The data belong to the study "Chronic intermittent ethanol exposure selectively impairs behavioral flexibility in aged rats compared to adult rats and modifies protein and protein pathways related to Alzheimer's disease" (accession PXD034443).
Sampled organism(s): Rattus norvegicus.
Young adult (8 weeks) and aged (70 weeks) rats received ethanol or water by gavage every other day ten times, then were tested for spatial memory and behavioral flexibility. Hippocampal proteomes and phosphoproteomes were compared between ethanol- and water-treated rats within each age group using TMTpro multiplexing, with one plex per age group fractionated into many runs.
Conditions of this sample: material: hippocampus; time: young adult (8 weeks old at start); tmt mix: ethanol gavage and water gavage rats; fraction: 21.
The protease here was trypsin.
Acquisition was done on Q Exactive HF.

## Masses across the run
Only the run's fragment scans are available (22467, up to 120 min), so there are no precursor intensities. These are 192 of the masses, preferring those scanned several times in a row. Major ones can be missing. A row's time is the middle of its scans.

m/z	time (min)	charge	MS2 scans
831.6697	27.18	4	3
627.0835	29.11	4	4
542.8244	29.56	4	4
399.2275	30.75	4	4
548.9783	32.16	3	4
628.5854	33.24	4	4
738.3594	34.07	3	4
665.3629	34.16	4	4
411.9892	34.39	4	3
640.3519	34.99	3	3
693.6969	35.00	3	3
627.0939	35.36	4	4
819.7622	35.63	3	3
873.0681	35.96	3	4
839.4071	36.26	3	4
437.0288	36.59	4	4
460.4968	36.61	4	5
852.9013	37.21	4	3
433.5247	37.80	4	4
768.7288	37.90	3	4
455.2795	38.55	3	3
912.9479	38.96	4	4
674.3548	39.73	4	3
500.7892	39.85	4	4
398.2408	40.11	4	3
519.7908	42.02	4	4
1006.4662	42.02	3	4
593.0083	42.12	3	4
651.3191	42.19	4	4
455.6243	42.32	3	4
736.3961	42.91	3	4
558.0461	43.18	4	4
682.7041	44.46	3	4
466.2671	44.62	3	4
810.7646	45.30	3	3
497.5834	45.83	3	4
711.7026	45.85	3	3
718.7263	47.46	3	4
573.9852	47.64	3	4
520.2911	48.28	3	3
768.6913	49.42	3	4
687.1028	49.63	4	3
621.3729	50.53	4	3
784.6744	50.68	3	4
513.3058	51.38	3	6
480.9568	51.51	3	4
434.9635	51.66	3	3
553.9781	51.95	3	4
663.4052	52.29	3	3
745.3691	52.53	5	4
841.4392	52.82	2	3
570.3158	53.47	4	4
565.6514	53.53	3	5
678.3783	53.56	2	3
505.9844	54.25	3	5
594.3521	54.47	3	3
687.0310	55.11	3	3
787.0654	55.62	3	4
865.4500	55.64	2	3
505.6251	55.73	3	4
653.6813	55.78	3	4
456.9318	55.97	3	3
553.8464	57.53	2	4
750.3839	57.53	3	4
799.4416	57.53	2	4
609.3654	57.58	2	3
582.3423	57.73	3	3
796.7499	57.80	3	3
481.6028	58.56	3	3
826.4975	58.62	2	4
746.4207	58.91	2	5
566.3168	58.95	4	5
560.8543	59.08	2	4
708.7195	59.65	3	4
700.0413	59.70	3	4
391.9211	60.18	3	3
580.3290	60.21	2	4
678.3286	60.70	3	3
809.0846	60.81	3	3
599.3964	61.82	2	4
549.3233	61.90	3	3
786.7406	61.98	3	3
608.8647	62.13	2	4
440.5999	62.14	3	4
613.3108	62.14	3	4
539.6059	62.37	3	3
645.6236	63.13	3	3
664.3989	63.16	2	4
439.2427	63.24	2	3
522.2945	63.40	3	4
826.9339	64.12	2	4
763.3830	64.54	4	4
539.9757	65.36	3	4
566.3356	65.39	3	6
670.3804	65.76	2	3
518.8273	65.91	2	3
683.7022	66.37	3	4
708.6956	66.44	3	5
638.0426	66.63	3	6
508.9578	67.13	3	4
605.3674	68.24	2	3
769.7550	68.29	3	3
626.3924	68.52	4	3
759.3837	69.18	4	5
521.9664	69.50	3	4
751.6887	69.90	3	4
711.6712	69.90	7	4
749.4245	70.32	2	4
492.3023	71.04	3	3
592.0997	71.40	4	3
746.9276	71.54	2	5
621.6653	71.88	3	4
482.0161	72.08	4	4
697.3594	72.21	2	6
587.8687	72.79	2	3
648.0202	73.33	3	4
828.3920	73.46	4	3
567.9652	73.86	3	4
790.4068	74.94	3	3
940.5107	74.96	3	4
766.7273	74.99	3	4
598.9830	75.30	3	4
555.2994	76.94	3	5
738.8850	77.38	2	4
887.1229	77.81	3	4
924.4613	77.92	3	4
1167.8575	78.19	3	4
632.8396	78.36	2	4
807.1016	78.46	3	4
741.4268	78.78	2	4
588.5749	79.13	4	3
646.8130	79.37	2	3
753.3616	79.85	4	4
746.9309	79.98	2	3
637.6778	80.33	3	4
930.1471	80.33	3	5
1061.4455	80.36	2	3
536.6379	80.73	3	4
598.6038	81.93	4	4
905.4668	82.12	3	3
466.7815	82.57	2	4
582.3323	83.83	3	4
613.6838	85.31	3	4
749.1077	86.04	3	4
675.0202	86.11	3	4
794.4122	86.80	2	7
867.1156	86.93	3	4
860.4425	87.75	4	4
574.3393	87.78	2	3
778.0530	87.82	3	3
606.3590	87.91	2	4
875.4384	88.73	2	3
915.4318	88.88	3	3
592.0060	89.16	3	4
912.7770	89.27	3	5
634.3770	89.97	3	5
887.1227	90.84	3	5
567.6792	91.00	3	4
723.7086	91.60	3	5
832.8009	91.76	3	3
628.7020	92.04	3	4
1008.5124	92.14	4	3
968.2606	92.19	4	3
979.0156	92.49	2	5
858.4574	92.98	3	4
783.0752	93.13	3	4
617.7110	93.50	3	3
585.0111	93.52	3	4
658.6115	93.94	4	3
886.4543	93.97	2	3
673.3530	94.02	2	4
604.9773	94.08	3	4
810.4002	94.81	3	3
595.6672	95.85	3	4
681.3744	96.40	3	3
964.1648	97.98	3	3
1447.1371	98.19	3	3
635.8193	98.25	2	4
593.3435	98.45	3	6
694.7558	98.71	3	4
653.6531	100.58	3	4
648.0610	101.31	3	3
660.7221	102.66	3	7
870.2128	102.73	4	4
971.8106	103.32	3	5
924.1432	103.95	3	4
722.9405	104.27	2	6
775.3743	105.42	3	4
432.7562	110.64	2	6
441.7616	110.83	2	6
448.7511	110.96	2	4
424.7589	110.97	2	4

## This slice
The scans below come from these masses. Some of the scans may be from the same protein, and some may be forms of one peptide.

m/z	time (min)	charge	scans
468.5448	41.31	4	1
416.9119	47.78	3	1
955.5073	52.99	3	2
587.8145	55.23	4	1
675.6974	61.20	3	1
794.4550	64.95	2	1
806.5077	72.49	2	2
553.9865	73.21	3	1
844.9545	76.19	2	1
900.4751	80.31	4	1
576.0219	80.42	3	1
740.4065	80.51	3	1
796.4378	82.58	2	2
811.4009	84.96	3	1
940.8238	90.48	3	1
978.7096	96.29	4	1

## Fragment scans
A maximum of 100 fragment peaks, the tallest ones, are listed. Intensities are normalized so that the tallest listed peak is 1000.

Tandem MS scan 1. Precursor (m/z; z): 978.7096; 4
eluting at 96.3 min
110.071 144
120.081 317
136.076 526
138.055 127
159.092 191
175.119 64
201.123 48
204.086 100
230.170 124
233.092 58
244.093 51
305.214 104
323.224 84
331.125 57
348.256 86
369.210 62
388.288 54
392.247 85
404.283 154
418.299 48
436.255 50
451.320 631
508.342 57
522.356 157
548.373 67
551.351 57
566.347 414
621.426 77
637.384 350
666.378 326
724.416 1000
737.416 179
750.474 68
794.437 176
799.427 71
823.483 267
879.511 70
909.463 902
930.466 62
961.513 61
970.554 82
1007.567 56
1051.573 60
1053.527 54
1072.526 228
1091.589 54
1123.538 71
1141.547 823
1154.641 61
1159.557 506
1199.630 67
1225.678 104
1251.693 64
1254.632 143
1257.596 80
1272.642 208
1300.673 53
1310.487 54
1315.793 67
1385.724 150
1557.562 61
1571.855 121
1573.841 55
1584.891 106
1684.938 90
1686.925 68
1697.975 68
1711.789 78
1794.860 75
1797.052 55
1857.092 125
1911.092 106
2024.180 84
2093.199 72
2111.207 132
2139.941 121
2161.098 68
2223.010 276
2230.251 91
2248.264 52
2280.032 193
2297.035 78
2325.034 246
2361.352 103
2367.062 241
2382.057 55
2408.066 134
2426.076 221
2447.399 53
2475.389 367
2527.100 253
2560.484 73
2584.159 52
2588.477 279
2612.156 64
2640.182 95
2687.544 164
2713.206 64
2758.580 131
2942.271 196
Putative peptide: (tmtpro)-VFDAGDYSLLC(cam)SGPSEDGQTWTGGDFVSADK(tmtpro) with a sodium ion in place of a proton (+21.982 Da) (unlocalised) [0.90]
Annotation: 724.42 -> y4, 909.46 -> b6, 1141.55 -> b8-H2O, 451.32 -> y1, 136.08 -> immonium Y, 1159.56 -> b8, 566.35 -> y2, 637.38 -> y3, 666.38 -> b3, 120.08 -> immonium F, 2223.01 -> y18, 823.48 -> y5, 2527.10 -> y21, 2325.03 -> b19, 2367.06 -> y20, 1072.53 -> b7, 2426.08 -> b20, 1272.64 -> b9, 2942.27 -> b25, 2280.03 -> y19, 159.09 -> immonium W, 737.42 -> b4, 794.44 -> b5, 404.28 -> b1, 1385.72 -> b10, 1254.63 -> b9-H2O, 2408.07 -> b20-H2O, 2139.94 -> b17, 305.21 -> tag ion, 2640.18 -> y22, 970.55 -> y6, 2297.04 -> a19, 1199.63 -> y9, 2612.16 -> b21, 2713.21 -> b22, 551.35 -> b2, 331.13 -> internal TGGD, 1300.67 -> y10, 2584.16 -> a21, 244.09 -> internal DAG, 201.12 -> internal SL

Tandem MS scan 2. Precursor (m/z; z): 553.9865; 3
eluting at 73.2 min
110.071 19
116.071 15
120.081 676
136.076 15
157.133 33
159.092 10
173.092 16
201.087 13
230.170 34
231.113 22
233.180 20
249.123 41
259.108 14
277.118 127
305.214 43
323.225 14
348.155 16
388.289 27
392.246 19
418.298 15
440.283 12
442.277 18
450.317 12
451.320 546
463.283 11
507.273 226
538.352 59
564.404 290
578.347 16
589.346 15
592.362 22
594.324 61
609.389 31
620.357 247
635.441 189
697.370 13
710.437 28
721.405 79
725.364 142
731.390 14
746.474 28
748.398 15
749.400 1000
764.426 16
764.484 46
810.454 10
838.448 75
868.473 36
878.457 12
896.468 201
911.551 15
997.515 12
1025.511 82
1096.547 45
Putative peptide: (tmtpro)-SDLEFEALK(tmtpro) [0.99]
Annotation: 749.40 -> b4, 120.08 -> immonium F, 451.32 -> y1, 564.40 -> y2, 620.36 -> b3, 507.27 -> b2, 896.47 -> b5, 635.44 -> y3, 277.12 -> internal EF, 1025.51 -> b6, 721.41 -> a4, 764.48 -> y4, 1096.55 -> b7, 305.21 -> tag ion, 249.12 -> internal EF-CO, 868.47 -> a5, 746.47 -> y4-H2O, 592.36 -> a3, 392.25 -> b1, 348.16 -> internal FEA, 173.09 -> internal EA-CO, 911.55 -> y5, 731.39 -> b4-H2O, 259.11 -> internal EF-H2O, 201.09 -> internal EA, 997.52 -> a6, 878.46 -> b5-H2O

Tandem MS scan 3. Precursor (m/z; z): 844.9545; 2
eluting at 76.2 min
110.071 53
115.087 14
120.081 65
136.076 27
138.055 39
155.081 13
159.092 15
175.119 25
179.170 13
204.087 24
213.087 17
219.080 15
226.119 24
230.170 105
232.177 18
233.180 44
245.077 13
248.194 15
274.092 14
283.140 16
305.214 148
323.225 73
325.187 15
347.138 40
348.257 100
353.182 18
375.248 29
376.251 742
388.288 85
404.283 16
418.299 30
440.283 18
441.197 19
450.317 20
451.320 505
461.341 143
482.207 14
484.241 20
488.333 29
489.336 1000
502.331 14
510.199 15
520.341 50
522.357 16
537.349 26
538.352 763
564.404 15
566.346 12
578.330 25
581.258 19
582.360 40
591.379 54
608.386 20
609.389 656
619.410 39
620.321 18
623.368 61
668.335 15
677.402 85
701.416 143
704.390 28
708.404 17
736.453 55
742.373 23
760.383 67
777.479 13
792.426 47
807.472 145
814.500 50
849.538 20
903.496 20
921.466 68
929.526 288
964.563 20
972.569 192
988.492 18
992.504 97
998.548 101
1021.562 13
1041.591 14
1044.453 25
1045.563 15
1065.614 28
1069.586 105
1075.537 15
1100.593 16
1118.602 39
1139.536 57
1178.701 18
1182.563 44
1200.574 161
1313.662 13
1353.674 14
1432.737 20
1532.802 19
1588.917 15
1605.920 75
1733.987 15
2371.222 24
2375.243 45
Putative peptide: (tmtpro)-AIPDLDC(triox)ASK(tmtpro) [0.90]
Annotation: 489.34 -> b2, 538.35 -> y2, 376.25 -> b1, 609.39 -> y3, 451.32 -> y1, 929.53 -> b6, 1200.57 -> y8, 305.21 -> tag ion, 701.42 -> b4, 461.34 -> a2, 348.26 -> a1, 760.38 -> y4, 591.38 -> y3-H2O, 520.34 -> y2-H2O, 814.50 -> b5, 1182.56 -> y8-H2O, 742.37 -> y4-H2O, 441.20 -> internal PDLD, 988.49 -> y6, 213.09 -> internal PD, 1313.66 -> y9

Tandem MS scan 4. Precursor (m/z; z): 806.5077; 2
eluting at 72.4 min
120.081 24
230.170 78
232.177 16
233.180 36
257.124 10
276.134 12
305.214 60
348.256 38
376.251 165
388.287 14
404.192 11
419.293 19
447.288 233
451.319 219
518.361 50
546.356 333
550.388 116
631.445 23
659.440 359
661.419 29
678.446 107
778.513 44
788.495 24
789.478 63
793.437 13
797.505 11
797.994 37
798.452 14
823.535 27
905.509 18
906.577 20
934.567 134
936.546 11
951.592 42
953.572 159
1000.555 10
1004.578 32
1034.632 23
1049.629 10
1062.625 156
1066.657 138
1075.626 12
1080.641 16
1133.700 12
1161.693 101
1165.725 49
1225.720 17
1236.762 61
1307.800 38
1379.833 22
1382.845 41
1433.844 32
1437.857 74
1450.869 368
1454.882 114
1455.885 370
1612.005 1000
Putative peptide: (tmtpro)-AAVLFQQVK(tmtpro) [0.99]
Annotation: 1612.01 -> p, 659.44 -> b4, 546.36 -> b3, 447.29 -> b2, 451.32 -> y1, 376.25 -> b1, 953.57 -> y5, 1062.63 -> b7, 1066.66 -> y6, 934.57 -> b6, 550.39 -> y2, 678.45 -> y3, 1161.69 -> b8, 789.48 -> y4-NH3, 1236.76 -> y8, 305.21 -> tag ion, 518.36 -> a3, 1165.73 -> y7, 348.26 -> a1, 797.99 -> p-NH3 2+, 661.42 -> y3-NH3, 788.50 -> b5-H2O, 120.08 -> immonium F, 1034.63 -> a7, 631.45 -> a4, 906.58 -> a6, 419.29 -> a2, 276.13 -> internal FQ, 1133.70 -> a8, 936.55 -> y5-NH3, 404.19 -> internal FQQ, 797.51 -> p-H2O 2+, 1049.63 -> y6-NH3, 257.12 -> internal QQ

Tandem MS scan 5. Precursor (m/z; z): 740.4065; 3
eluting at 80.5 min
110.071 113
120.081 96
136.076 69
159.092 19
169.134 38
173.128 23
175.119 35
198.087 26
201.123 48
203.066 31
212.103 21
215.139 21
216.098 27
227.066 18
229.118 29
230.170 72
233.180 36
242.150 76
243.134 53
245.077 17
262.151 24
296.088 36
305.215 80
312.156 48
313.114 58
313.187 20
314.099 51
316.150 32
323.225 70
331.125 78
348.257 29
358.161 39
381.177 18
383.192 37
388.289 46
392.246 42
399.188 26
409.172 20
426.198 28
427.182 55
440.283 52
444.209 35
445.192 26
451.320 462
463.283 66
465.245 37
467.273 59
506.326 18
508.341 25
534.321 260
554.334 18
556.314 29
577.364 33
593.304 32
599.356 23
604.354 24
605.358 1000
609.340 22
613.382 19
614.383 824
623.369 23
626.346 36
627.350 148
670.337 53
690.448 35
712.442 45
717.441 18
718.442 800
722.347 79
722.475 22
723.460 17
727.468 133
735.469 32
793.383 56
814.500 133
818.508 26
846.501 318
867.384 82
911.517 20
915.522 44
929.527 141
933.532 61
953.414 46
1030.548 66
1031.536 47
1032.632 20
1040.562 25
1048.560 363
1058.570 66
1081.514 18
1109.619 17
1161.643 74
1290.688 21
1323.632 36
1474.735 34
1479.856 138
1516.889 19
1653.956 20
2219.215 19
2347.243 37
Putative peptide: (tmtpro)-SAAALQSDLEDSLYK(tmtpro) [0.99]
Annotation: 605.36 -> b4, 614.38 -> y2, 718.44 -> b5, 451.32 -> y1, 1048.56 -> b8, 846.50 -> b6, 534.32 -> b3, 929.53 -> y5, 814.50 -> y4, 727.47 -> y3, 305.22 -> tag ion, 331.13 -> internal QSD, 242.15 -> internal LQ, 1161.64 -> b9, 136.08 -> immonium Y, 1058.57 -> y6, 1030.55 -> b8-H2O, 463.28 -> b2, 933.53 -> b7, 313.11 -> internal QSD-H2O, 243.13 -> internal LE, 201.12 -> internal SL, 1031.54 -> b8-NH3, 915.52 -> b7-H2O, 392.25 -> b1, 358.16 -> internal DLE, 690.45 -> a5, 444.21 -> internal LQSD, 1474.74 -> b12-H2O, 577.36 -> a4, 316.15 -> internal SDL, 203.07 -> internal SD, 229.12 -> internal DL, 216.10 -> internal QS, 445.19 -> internal SDLE, 818.51 -> a6, 198.09 -> internal QS-H2O, 1040.56 -> y6-H2O, 173.13 -> internal SL-CO, 1290.69 -> b10, 215.14 -> internal LE-CO, 313.19 -> internal ALQ, 911.52 -> y5-H2O, 2219.22 -> p, 227.07 -> internal ED-H2O, 506.33 -> a3, 245.08 -> internal ED

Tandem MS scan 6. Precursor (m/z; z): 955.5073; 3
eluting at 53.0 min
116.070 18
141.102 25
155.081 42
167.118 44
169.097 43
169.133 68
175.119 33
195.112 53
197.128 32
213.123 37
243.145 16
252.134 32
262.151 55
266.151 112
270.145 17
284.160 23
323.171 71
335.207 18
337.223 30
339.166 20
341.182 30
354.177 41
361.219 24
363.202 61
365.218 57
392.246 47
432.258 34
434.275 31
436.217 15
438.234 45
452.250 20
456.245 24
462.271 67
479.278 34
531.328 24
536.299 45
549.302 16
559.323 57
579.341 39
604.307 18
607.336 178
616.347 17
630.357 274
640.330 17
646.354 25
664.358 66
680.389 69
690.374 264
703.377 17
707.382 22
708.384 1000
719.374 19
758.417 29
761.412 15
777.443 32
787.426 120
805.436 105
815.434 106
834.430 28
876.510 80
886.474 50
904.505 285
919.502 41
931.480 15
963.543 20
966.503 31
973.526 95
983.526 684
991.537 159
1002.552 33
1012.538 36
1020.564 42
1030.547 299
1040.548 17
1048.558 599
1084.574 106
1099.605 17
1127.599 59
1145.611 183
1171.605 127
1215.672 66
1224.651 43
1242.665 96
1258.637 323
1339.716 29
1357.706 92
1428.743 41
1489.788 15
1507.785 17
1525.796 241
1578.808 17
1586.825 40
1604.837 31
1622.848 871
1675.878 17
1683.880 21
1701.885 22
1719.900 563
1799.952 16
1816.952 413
Putative peptide: (tmtpro)-SSGATPVSGPPPPAVSSTPAGQPTAVSR [0.99]
Annotation: 708.38 -> b5, 1622.85 -> y17, 983.53 -> y10, 1048.56 -> b9, 1719.90 -> y18, 1816.95 -> y19, 1258.64 -> y13, 1030.55 -> y22 2+, 904.51 -> b7, 630.36 -> y6, 690.37 -> b5-H2O, 1525.80 -> y16, 1145.61 -> b10, 607.34 -> b4, 991.54 -> b8, 1171.61 -> y12, 787.43 -> b6-H2O, 266.15 -> internal PPA, 1084.57 -> y11, 815.43 -> y8, 805.44 -> b6, 1242.67 -> b11, 973.53 -> b8-H2O, 1357.71 -> y14, 876.51 -> a7, 680.39 -> a5, 169.13 -> internal PV-CO, 462.27 -> internal PPPAV, 363.20 -> internal PPPA, 1127.60 -> b10-H2O, 559.32 -> internal PPPPAV, 365.22 -> internal PPAV, 262.15 -> y2, 195.11 -> internal PP, 886.47 -> y9, 392.25 -> b1, 438.23 -> internal PVSGP, 536.30 -> b3, 167.12 -> internal PP-CO, 1224.65 -> b11-H2O, 169.10 -> internal PA, 155.08 -> internal GP, 1020.56 -> a9, 1428.74 -> y15, 354.18 -> internal PAGQ, 579.34 -> a4, 479.28 -> b2, 432.26 -> y4, 175.12 -> y1, 777.44 -> a6, 197.13 -> internal PV, 252.13 -> internal GPP, 966.50 -> y10-NH3, 1604.84 -> y17-H2O, 341.18 -> internal PVSG, 1339.72 -> b12, 758.42 -> y7, 141.10 -> internal PA-CO, 456.25 -> internal PTAVS, 361.22 -> y3, 284.16 -> internal PVS, 1701.89 -> y18-H2O, 963.54 -> a8, 452.25 -> internal PPAVS, 339.17 -> internal SGPP, 270.15 -> internal ATP, 549.30 -> internal PPPAVS, 1489.79 -> b14-H2O

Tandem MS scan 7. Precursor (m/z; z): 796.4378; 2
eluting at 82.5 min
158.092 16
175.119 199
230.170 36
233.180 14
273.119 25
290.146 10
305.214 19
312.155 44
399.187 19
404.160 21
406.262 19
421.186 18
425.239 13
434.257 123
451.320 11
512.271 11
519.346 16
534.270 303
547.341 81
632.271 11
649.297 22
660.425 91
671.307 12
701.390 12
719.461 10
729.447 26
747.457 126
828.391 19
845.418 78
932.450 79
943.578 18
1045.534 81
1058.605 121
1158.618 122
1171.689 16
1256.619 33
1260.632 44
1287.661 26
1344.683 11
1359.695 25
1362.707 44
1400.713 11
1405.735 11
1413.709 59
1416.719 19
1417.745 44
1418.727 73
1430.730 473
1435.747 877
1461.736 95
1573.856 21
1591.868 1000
Putative peptide: (tmtpro)-EILSPVDIMDR [0.99]
Annotation: 1591.87 -> p, 534.27 -> y4, 175.12 -> y1, 747.46 -> b4, 434.26 -> b1, 1158.62 -> y10, 1058.61 -> b7, 660.43 -> b3, 1045.53 -> y9, 547.34 -> b2, 932.45 -> y8, 845.42 -> y7, 1417.75 -> b10, 312.16 -> internal PVD, 729.45 -> b4-H2O, 273.12 -> y2-NH3, 649.30 -> y5, 404.16 -> y3-NH3, 828.39 -> y7-NH3, 305.21 -> tag ion, 399.19 -> internal SPVD, 406.26 -> a1, 421.19 -> y3, 943.58 -> b6, 519.35 -> a2, 1171.69 -> b8, 158.09 -> y1-NH3, 425.24 -> internal PVDI, 671.31 -> internal PVDIMD, 632.27 -> y5-NH3, 290.15 -> y2, 719.46 -> a4

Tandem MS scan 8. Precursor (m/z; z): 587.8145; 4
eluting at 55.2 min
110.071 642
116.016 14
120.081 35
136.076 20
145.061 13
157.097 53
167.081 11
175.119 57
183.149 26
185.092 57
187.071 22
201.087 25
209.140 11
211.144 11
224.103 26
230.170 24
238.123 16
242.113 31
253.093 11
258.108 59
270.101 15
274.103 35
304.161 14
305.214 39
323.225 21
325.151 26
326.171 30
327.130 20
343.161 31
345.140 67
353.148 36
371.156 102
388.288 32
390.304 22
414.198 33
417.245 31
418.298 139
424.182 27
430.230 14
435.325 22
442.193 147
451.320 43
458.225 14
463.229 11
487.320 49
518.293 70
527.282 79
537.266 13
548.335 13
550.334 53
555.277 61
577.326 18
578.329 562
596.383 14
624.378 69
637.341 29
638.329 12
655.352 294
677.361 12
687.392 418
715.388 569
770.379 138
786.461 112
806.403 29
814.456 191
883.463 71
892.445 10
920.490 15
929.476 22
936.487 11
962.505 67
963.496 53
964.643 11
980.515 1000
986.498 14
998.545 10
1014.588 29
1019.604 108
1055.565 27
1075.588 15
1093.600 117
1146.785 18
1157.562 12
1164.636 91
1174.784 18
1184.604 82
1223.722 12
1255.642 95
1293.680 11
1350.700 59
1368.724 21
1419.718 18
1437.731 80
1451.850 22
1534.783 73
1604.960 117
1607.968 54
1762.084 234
Putative peptide: (tmtpro)-LC(cam)HVPSGEALPLDHTLER [0.99]
Annotation: 980.52 -> y8, 110.07 -> immonium H, 715.39 -> b3, 578.33 -> b2, 687.39 -> a3, 655.35 -> y5, 814.46 -> b4, 442.19 -> internal PSGEA, 418.30 -> b1, 770.38 -> y6, 1093.60 -> y9, 786.46 -> a4, 371.16 -> internal PSGE, 1255.64 -> b9, 1164.64 -> y10, 1184.60 -> b8, 1437.73 -> y13, 1534.78 -> y14, 883.46 -> y7, 518.29 -> y4, 345.14 -> internal SGEA, 962.51 -> y8-H2O, 555.28 -> internal PSGEAL, 1350.70 -> y12, 258.11 -> internal GEA, 175.12 -> y1, 185.09 -> internal PS, 550.33 -> a2, 157.10 -> internal PS-CO, 963.50 -> y8-NH3, 305.21 -> tag ion, 274.10 -> internal SGE, 242.11 -> internal PSG, 417.25 -> y3, 326.17 -> internal PLD, 637.34 -> y5-H2O, 1055.57 -> b7, 183.15 -> internal LP-CO, 224.10 -> internal PSG-H2O, 201.09 -> internal EA, 187.07 -> internal GE, 390.30 -> a1, 1368.72 -> b10, 1419.72 -> y13-H2O, 1075.59 -> y9-H2O, 304.16 -> y2, 145.06 -> internal SG, 638.33 -> y5-NH3, 677.36 -> internal PLDHTL, 463.23 -> internal PLDH, 211.14 -> internal LP, 253.09 -> internal DH, 167.08 -> internal PS-H2O, 1293.68 -> y11, 998.55 -> b6

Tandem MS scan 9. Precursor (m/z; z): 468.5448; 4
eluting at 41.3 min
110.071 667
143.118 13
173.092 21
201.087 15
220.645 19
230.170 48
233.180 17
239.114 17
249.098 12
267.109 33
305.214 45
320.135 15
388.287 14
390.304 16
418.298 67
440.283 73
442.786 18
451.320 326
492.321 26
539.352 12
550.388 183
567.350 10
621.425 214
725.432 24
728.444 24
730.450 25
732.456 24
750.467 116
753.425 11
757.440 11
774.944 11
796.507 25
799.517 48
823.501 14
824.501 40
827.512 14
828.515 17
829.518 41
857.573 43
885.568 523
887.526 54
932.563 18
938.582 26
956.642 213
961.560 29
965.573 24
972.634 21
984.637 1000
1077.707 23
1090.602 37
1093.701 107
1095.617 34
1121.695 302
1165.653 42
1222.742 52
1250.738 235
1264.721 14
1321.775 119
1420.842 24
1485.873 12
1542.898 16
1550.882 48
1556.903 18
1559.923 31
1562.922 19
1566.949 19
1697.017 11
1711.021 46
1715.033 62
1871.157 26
Putative peptide: (tmtpro)-VVLRVEVEAVK(tmtpro) with a sodium ion in place of a proton (+21.982 Da); the site is not settled [0.40] or something else [0.60]
Annotation: 451.32 -> y1, 1121.70 -> b7, 1250.74 -> b8, 621.43 -> y3, 550.39 -> y2, 1321.78 -> b9, 750.47 -> y4, 1093.70 -> a7, 1222.74 -> a8, 305.21 -> tag ion, 1871.16 -> p, 732.46 -> y4-H2O, 725.43 -> y10-H2O 2+, 1420.84 -> b10

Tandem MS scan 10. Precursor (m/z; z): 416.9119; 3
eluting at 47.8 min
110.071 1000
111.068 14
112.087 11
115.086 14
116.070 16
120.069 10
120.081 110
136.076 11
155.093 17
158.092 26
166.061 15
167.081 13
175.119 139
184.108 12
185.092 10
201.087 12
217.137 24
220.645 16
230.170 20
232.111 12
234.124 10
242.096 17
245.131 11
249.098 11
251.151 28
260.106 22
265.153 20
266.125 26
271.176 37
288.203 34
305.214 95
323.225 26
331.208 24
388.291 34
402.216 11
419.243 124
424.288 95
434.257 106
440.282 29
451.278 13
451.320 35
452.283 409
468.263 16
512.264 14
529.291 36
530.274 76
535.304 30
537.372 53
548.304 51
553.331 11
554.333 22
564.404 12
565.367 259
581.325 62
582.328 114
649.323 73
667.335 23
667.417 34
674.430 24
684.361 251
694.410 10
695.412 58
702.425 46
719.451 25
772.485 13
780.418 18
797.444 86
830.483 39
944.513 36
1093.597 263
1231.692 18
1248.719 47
Putative peptide: (tmtpro)-FLHQMIR [0.99]
Annotation: 110.07 -> immonium H, 452.28 -> b1, 565.37 -> b2, 684.36 -> y5, 175.12 -> y1, 419.24 -> y3, 120.08 -> immonium F, 305.21 -> tag ion, 424.29 -> a1, 797.44 -> y6, 530.27 -> y4-NH3, 537.37 -> a2, 1248.72 -> p, 702.43 -> b3, 830.48 -> b4, 271.18 -> y2-NH3, 529.29 -> b6-NH3 2+, 288.20 -> y2, 251.15 -> internal LH, 266.13 -> internal HQ, 158.09 -> y1-NH3, 217.14 -> internal MI-CO, 674.43 -> a3, 667.34 -> y5-NH3, 260.11 -> internal QM, 780.42 -> y6-NH3, 232.11 -> internal QM-CO, 402.22 -> y3-NH3, 245.13 -> internal MI, 112.09 -> immonium R-NH3

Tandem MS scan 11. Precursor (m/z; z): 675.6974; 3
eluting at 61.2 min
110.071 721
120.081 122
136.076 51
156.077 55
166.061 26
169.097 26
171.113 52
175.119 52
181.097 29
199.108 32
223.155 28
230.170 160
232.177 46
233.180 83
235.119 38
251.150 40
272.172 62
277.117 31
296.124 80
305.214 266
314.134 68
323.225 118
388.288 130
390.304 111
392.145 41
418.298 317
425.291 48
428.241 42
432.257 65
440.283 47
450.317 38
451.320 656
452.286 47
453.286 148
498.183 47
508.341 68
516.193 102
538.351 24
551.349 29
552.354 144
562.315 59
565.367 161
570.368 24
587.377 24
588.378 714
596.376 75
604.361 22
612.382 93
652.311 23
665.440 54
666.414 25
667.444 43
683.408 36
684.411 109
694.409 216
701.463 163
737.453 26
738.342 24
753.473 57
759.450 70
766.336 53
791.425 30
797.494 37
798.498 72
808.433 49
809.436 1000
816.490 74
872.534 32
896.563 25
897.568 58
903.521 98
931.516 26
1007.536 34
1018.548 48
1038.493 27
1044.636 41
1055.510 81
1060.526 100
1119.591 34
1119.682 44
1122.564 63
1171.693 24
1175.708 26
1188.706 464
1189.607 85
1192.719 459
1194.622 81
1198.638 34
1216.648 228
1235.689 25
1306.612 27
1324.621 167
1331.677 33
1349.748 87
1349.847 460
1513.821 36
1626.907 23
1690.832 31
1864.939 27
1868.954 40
Putative peptide: (tmtpro)-IFEDPTDSDLHK(tmtpro) [0.99]
Annotation: 809.44 -> b4, 110.07 -> immonium H, 588.38 -> y2, 451.32 -> y1, 418.30 -> b1, 305.21 -> tag ion, 1216.65 -> y8, 694.41 -> b3, 1324.62 -> b9, 701.46 -> y3, 565.37 -> b2, 120.08 -> immonium F, 390.30 -> a1, 516.19 -> internal PTDSD, 903.52 -> y5, 296.12 -> internal DPT-H2O, 816.49 -> y4, 314.13 -> internal DPT, 1122.56 -> b7, 171.11 -> internal PT-CO, 1018.55 -> y6, 392.15 -> internal FED, 251.15 -> internal LH, 1198.64 -> y8-H2O, 1007.54 -> b6, 1119.59 -> y7, 1331.68 -> y9, 199.11 -> internal PT, 277.12 -> internal FE, 791.43 -> b4-H2O, 181.10 -> internal PT-H2O, 223.16 -> internal LH-CO, 1306.61 -> b9-H2O, 666.41 -> a3, 570.37 -> y2-H2O

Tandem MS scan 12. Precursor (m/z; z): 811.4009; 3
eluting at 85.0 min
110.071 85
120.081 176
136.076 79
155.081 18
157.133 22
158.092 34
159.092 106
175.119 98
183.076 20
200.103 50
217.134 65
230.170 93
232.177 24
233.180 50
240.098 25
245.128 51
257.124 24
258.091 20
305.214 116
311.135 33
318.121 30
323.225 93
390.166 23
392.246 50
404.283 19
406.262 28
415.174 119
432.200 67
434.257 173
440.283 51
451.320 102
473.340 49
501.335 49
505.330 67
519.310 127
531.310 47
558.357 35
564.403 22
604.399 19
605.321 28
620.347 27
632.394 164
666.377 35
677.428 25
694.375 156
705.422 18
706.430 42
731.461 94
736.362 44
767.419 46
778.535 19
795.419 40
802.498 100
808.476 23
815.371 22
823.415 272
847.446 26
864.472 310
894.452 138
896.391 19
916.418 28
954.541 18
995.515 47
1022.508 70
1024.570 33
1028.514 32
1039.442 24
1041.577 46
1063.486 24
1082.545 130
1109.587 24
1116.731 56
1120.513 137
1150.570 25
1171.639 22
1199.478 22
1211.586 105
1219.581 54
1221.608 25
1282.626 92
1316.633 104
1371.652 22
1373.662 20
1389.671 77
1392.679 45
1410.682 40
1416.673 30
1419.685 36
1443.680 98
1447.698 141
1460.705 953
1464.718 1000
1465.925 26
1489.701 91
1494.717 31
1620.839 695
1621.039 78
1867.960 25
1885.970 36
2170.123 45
Putative peptide: (tmtpro)-EPYEAQQAESMPFFQGLR [0.99]
Annotation: 864.47 -> y7, 823.42 -> b4, 120.08 -> immonium F, 434.26 -> b1, 694.38 -> b3, 894.45 -> b5, 1082.55 -> y9, 305.21 -> tag ion, 1211.59 -> y10, 175.12 -> y1, 1282.63 -> y11, 136.08 -> immonium Y, 1022.51 -> b6, 995.52 -> y8, 531.31 -> b2, 767.42 -> y6, 1392.68 -> y12-H2O, 795.42 -> a4, 1410.68 -> y12, 666.38 -> a3, 158.09 -> y1-NH3, 406.26 -> a1, 620.35 -> y5, 847.45 -> y7-NH3, 1150.57 -> b7, 1221.61 -> b8, 390.17 -> internal PYE

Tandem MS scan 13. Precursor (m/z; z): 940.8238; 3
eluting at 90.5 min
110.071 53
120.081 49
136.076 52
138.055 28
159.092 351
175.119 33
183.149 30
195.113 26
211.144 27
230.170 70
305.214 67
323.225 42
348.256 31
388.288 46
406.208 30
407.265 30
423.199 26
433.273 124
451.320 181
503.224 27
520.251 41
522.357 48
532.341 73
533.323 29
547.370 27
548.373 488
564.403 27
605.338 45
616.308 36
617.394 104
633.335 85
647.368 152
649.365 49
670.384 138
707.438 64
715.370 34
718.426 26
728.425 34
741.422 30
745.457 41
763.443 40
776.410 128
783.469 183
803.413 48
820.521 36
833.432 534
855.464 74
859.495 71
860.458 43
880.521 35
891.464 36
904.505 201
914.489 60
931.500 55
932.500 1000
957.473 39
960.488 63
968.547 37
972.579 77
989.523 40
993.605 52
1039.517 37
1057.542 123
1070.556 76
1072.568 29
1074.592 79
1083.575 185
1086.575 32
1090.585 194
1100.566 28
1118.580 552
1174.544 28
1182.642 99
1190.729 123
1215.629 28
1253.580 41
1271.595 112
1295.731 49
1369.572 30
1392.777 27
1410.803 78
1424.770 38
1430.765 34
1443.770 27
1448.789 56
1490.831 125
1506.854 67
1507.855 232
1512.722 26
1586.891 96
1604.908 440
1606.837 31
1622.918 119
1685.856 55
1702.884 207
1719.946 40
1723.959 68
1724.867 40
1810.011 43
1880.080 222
Putative peptide: (tmtpro)-QVDEGVWPPPNNLLNQS(ph)PK(tmtpro) [0.99]
Annotation: 932.50 -> b6, 1118.58 -> b7, 833.43 -> b5, 548.37 -> y2, 1604.91 -> y12-H3PO4, 159.09 -> immonium W, 1507.86 -> y11-H3PO4, 1702.88 -> y12, 904.51 -> a6, 1090.59 -> a7, 451.32 -> y1, 647.37 -> b3, 776.41 -> b4, 433.27 -> b1, 617.39 -> y3-H3PO4, 633.34 -> internal PPPNNL, 1410.80 -> y10-H3PO4, 972.58 -> y6-H3PO4, 1070.56 -> y6, 532.34 -> b2, 859.50 -> y5-H3PO4, 305.21 -> tag ion, 914.49 -> b6-H2O, 1685.86 -> y12-NH3, 649.37 -> internal PPNNLL, 803.41 -> y11 2+, 520.25 -> internal PPPNN, 745.46 -> y4-H3PO4, 957.47 -> y5, 715.37 -> y3, 406.21 -> internal PPPN, 1215.63 -> b8, 1100.57 -> b7-H2O, 423.20 -> internal PPNN, 195.11 -> internal PP

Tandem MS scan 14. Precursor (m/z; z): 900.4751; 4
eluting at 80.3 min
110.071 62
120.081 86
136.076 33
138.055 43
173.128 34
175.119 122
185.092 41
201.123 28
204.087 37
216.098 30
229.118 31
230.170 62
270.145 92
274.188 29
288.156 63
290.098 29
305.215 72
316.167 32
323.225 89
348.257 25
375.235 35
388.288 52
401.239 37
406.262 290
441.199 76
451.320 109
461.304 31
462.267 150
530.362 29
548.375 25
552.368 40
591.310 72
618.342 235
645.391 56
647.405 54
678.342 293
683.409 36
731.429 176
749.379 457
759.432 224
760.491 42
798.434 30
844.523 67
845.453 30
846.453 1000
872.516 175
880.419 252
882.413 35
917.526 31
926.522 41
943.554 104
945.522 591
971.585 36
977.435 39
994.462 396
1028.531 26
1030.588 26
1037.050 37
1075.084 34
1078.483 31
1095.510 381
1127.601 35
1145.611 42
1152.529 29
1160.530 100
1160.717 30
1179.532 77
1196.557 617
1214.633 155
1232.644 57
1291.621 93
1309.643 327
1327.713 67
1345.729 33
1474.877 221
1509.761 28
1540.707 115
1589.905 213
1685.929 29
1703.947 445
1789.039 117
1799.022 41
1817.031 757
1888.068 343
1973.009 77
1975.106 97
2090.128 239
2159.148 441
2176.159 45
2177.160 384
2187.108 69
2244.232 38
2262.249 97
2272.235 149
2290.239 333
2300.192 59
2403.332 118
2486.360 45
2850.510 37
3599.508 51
Putative peptide: (tmtpro)-TPDLDVPK(tmtpro)DNIASDSLLTTNMASESTVR [0.99]
Annotation: 846.45 -> b5, 1817.03 -> b11, 1196.56 -> y11, 945.52 -> b6, 749.38 -> y7, 1703.95 -> b10, 2159.15 -> b15-H2O, 994.46 -> y9, 2177.16 -> b15, 1095.51 -> y10, 1888.07 -> b12, 2290.24 -> b16, 1309.64 -> y12, 678.34 -> y6, 406.26 -> b1, 880.42 -> y8, 2090.13 -> b14, 618.34 -> b3, 759.43 -> internal PK(tmtpro)DN, 1474.88 -> b8, 1589.91 -> b9, 731.43 -> b4, 872.52 -> internal PK(tmtpro)DNI, 462.27 -> y4, 2272.24 -> b16-H2O, 175.12 -> y1, 2403.33 -> b17, 1789.04 -> a11, 943.55 -> internal PK(tmtpro)DNIA, 2262.25 -> a16, 1975.11 -> b13, 1291.62 -> y12-H2O, 270.15 -> internal STV-H2O, 1179.53 -> y11-NH3, 441.20 -> internal PDLD, 305.22 -> tag ion, 591.31 -> y5, 288.16 -> internal STV, 645.39 -> internal PK(tmtpro)D, 2486.36 -> b18-H2O, 1799.02 -> b11-H2O, 977.44 -> y9-NH3, 2850.51 -> b21, 1037.05 -> b14-NH3 2+, 375.24 -> y3, 173.13 -> internal SL-CO, 229.12 -> internal DL, 917.53 -> a6, 1078.48 -> y10-NH3, 216.10 -> internal TN, 290.10 -> internal SDS, 530.36 -> internal PK(tmtpro), 1685.93 -> b10-H2O, 274.19 -> y2, 201.12 -> internal SL, 1509.76 -> y14

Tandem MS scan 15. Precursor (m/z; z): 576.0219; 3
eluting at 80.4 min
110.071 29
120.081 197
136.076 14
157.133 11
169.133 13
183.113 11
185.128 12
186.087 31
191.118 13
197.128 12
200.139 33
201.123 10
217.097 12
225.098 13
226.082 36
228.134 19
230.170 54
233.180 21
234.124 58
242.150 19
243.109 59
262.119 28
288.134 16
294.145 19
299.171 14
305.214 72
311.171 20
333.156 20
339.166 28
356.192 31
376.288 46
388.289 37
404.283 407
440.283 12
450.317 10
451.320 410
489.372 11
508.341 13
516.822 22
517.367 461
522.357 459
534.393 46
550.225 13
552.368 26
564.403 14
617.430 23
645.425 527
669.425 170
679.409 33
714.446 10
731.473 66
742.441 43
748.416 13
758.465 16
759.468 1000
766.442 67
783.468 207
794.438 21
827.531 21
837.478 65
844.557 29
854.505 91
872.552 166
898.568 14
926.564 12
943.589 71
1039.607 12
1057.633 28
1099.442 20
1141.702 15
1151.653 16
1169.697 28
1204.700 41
Putative peptide: (tmtpro)-VIQNLANFAK(tmtpro) [0.99]
Annotation: 759.47 -> b4, 645.43 -> b3, 517.37 -> b2, 522.36 -> y2, 451.32 -> y1, 404.28 -> b1, 783.47 -> y4, 120.08 -> immonium F, 669.43 -> y3, 872.55 -> b5, 854.51 -> y5, 305.21 -> tag ion, 943.59 -> b6, 766.44 -> y4-NH3, 731.47 -> a4, 837.48 -> y5-NH3, 243.11 -> internal QN, 234.12 -> internal NF-CO, 376.29 -> a1, 742.44 -> b4-NH3, 1204.70 -> b8, 200.14 -> internal NL-CO, 186.09 -> internal AN, 356.19 -> internal IQN, 844.56 -> a5, 1057.63 -> b7, 262.12 -> internal NF, 617.43 -> a3, 333.16 -> internal ANF, 228.13 -> internal NL, 242.15 -> internal IQ, 299.17 -> internal NLA, 926.56 -> b6-NH3, 185.13 -> internal LA, 157.13 -> internal LA-CO, 489.37 -> a2

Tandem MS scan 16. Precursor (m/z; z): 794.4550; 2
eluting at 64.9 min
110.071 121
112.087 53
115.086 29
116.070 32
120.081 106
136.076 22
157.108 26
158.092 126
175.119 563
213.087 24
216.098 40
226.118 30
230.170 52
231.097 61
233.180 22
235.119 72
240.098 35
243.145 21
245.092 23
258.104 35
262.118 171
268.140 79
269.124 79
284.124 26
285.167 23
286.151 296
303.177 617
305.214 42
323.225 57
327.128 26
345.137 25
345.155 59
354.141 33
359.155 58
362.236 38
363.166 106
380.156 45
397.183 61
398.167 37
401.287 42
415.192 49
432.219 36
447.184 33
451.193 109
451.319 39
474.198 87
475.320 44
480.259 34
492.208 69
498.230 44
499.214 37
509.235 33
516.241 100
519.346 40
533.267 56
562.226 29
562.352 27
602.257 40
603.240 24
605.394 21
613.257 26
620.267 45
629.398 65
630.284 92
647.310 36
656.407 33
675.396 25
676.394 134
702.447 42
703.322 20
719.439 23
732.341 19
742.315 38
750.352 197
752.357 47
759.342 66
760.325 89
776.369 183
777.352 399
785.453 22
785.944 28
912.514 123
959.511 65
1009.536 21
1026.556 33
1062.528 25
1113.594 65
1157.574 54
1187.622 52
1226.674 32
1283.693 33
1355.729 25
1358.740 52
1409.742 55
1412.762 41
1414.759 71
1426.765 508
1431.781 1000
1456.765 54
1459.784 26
Putative peptide: (tmtpro)-GLSNPGEVEILR [0.99]
Annotation: 175.12 -> y1, 676.39 -> b4, 158.09 -> y1-NH3, 912.51 -> y8, 629.40 -> y5, 959.51 -> b7, 1113.59 -> y10, 112.09 -> immonium R-NH3, 1187.62 -> b9, 475.32 -> b2, 401.29 -> y3, 305.21 -> tag ion, 362.24 -> b1, 1026.56 -> y9, 1226.67 -> y11, 785.94 -> p-NH3 2+, 562.35 -> b3, 157.11 -> y1-H2O, 785.45 -> p-H2O 2+, 1009.54 -> y9-NH3

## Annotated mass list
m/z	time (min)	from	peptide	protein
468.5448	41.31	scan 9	(tmtpro)-VVLRVEVEAVK(tmtpro) and a sodium ion in place of a proton (+21.982 Da), position not fixed by the fragments (only a guess)	Srcin1, if the peptide is right
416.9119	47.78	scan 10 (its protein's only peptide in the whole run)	(tmtpro)-FLHQMIR	Washc5 (rests on one peptide)
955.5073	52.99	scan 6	(tmtpro)-SSGATPVSGPPPPAVSSTPAGQPTAVSR	Srcin1
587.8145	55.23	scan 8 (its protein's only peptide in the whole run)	(tmtpro)-LC(cam)HVPSGEALPLDHTLER	Zfand1 (rests on one peptide)
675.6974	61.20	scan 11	(tmtpro)-IFEDPTDSDLHK(tmtpro)	Rasal2
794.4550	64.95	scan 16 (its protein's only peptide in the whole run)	(tmtpro)-GLSNPGEVEILR	Rxrb (rests on one peptide)
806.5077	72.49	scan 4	(tmtpro)-AAVLFQQVK(tmtpro)	Wdr7
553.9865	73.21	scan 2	(tmtpro)-SDLEFEALK(tmtpro)	Wdr44
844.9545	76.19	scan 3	(tmtpro)-AIPDLDC(triox)ASK(tmtpro)	Srcin1
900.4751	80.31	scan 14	(tmtpro)-TPDLDVPK(tmtpro)DNIASDSLLTTNMASESTVR	Wdr44
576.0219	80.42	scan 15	(tmtpro)-VIQNLANFAK(tmtpro)	Rasal2
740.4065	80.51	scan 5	(tmtpro)-SAAALQSDLEDSLYK(tmtpro)	Srcin1
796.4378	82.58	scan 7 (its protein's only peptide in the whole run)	(tmtpro)-EILSPVDIMDR	Plpp3 (rests on one peptide)
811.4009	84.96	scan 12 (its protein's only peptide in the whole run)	(tmtpro)-EPYEAQQAESMPFFQGLR	Mfsd2a (rests on one peptide)
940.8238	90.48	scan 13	(tmtpro)-QVDEGVWPPPNNLLNQS(ph)PK(tmtpro)	Srcin1
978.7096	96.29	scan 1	(tmtpro)-VFDAGDYSLLC(cam)SGPSEDGQTWTGGDFVSADK(tmtpro) plus a sodium ion in place of a proton (+21.982 Da), site not determined	Wdr7

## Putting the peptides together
- Scans 1 and 4: 2 peptides of WD repeat-containing protein 7 (Wdr7, Q9ERH3). These scans cover residues 240-270 and 739-747 of its 1488 residues.
- Scans 2 and 14: 2 peptides of WD repeat-containing protein 44 (Wdr44, Q9R037). These scans cover residues 254-290 of its 908 residues.
- Scans 3, 5, 6 and 13: 4 peptides of SRC kinase signaling inhibitor 1 (Srcin1, Q9QXY2). These scans cover residues 474-488, 654-681, 862-880 and 978-987 of its 1197 residues. Scan 9 may belong here too.
- Scans 11 and 15: 2 peptides of RAS protein activator like 2 (Rasal2, A0A8I6ABU3). These scans cover residues 660-669 and 789-800 of its 1332 residues.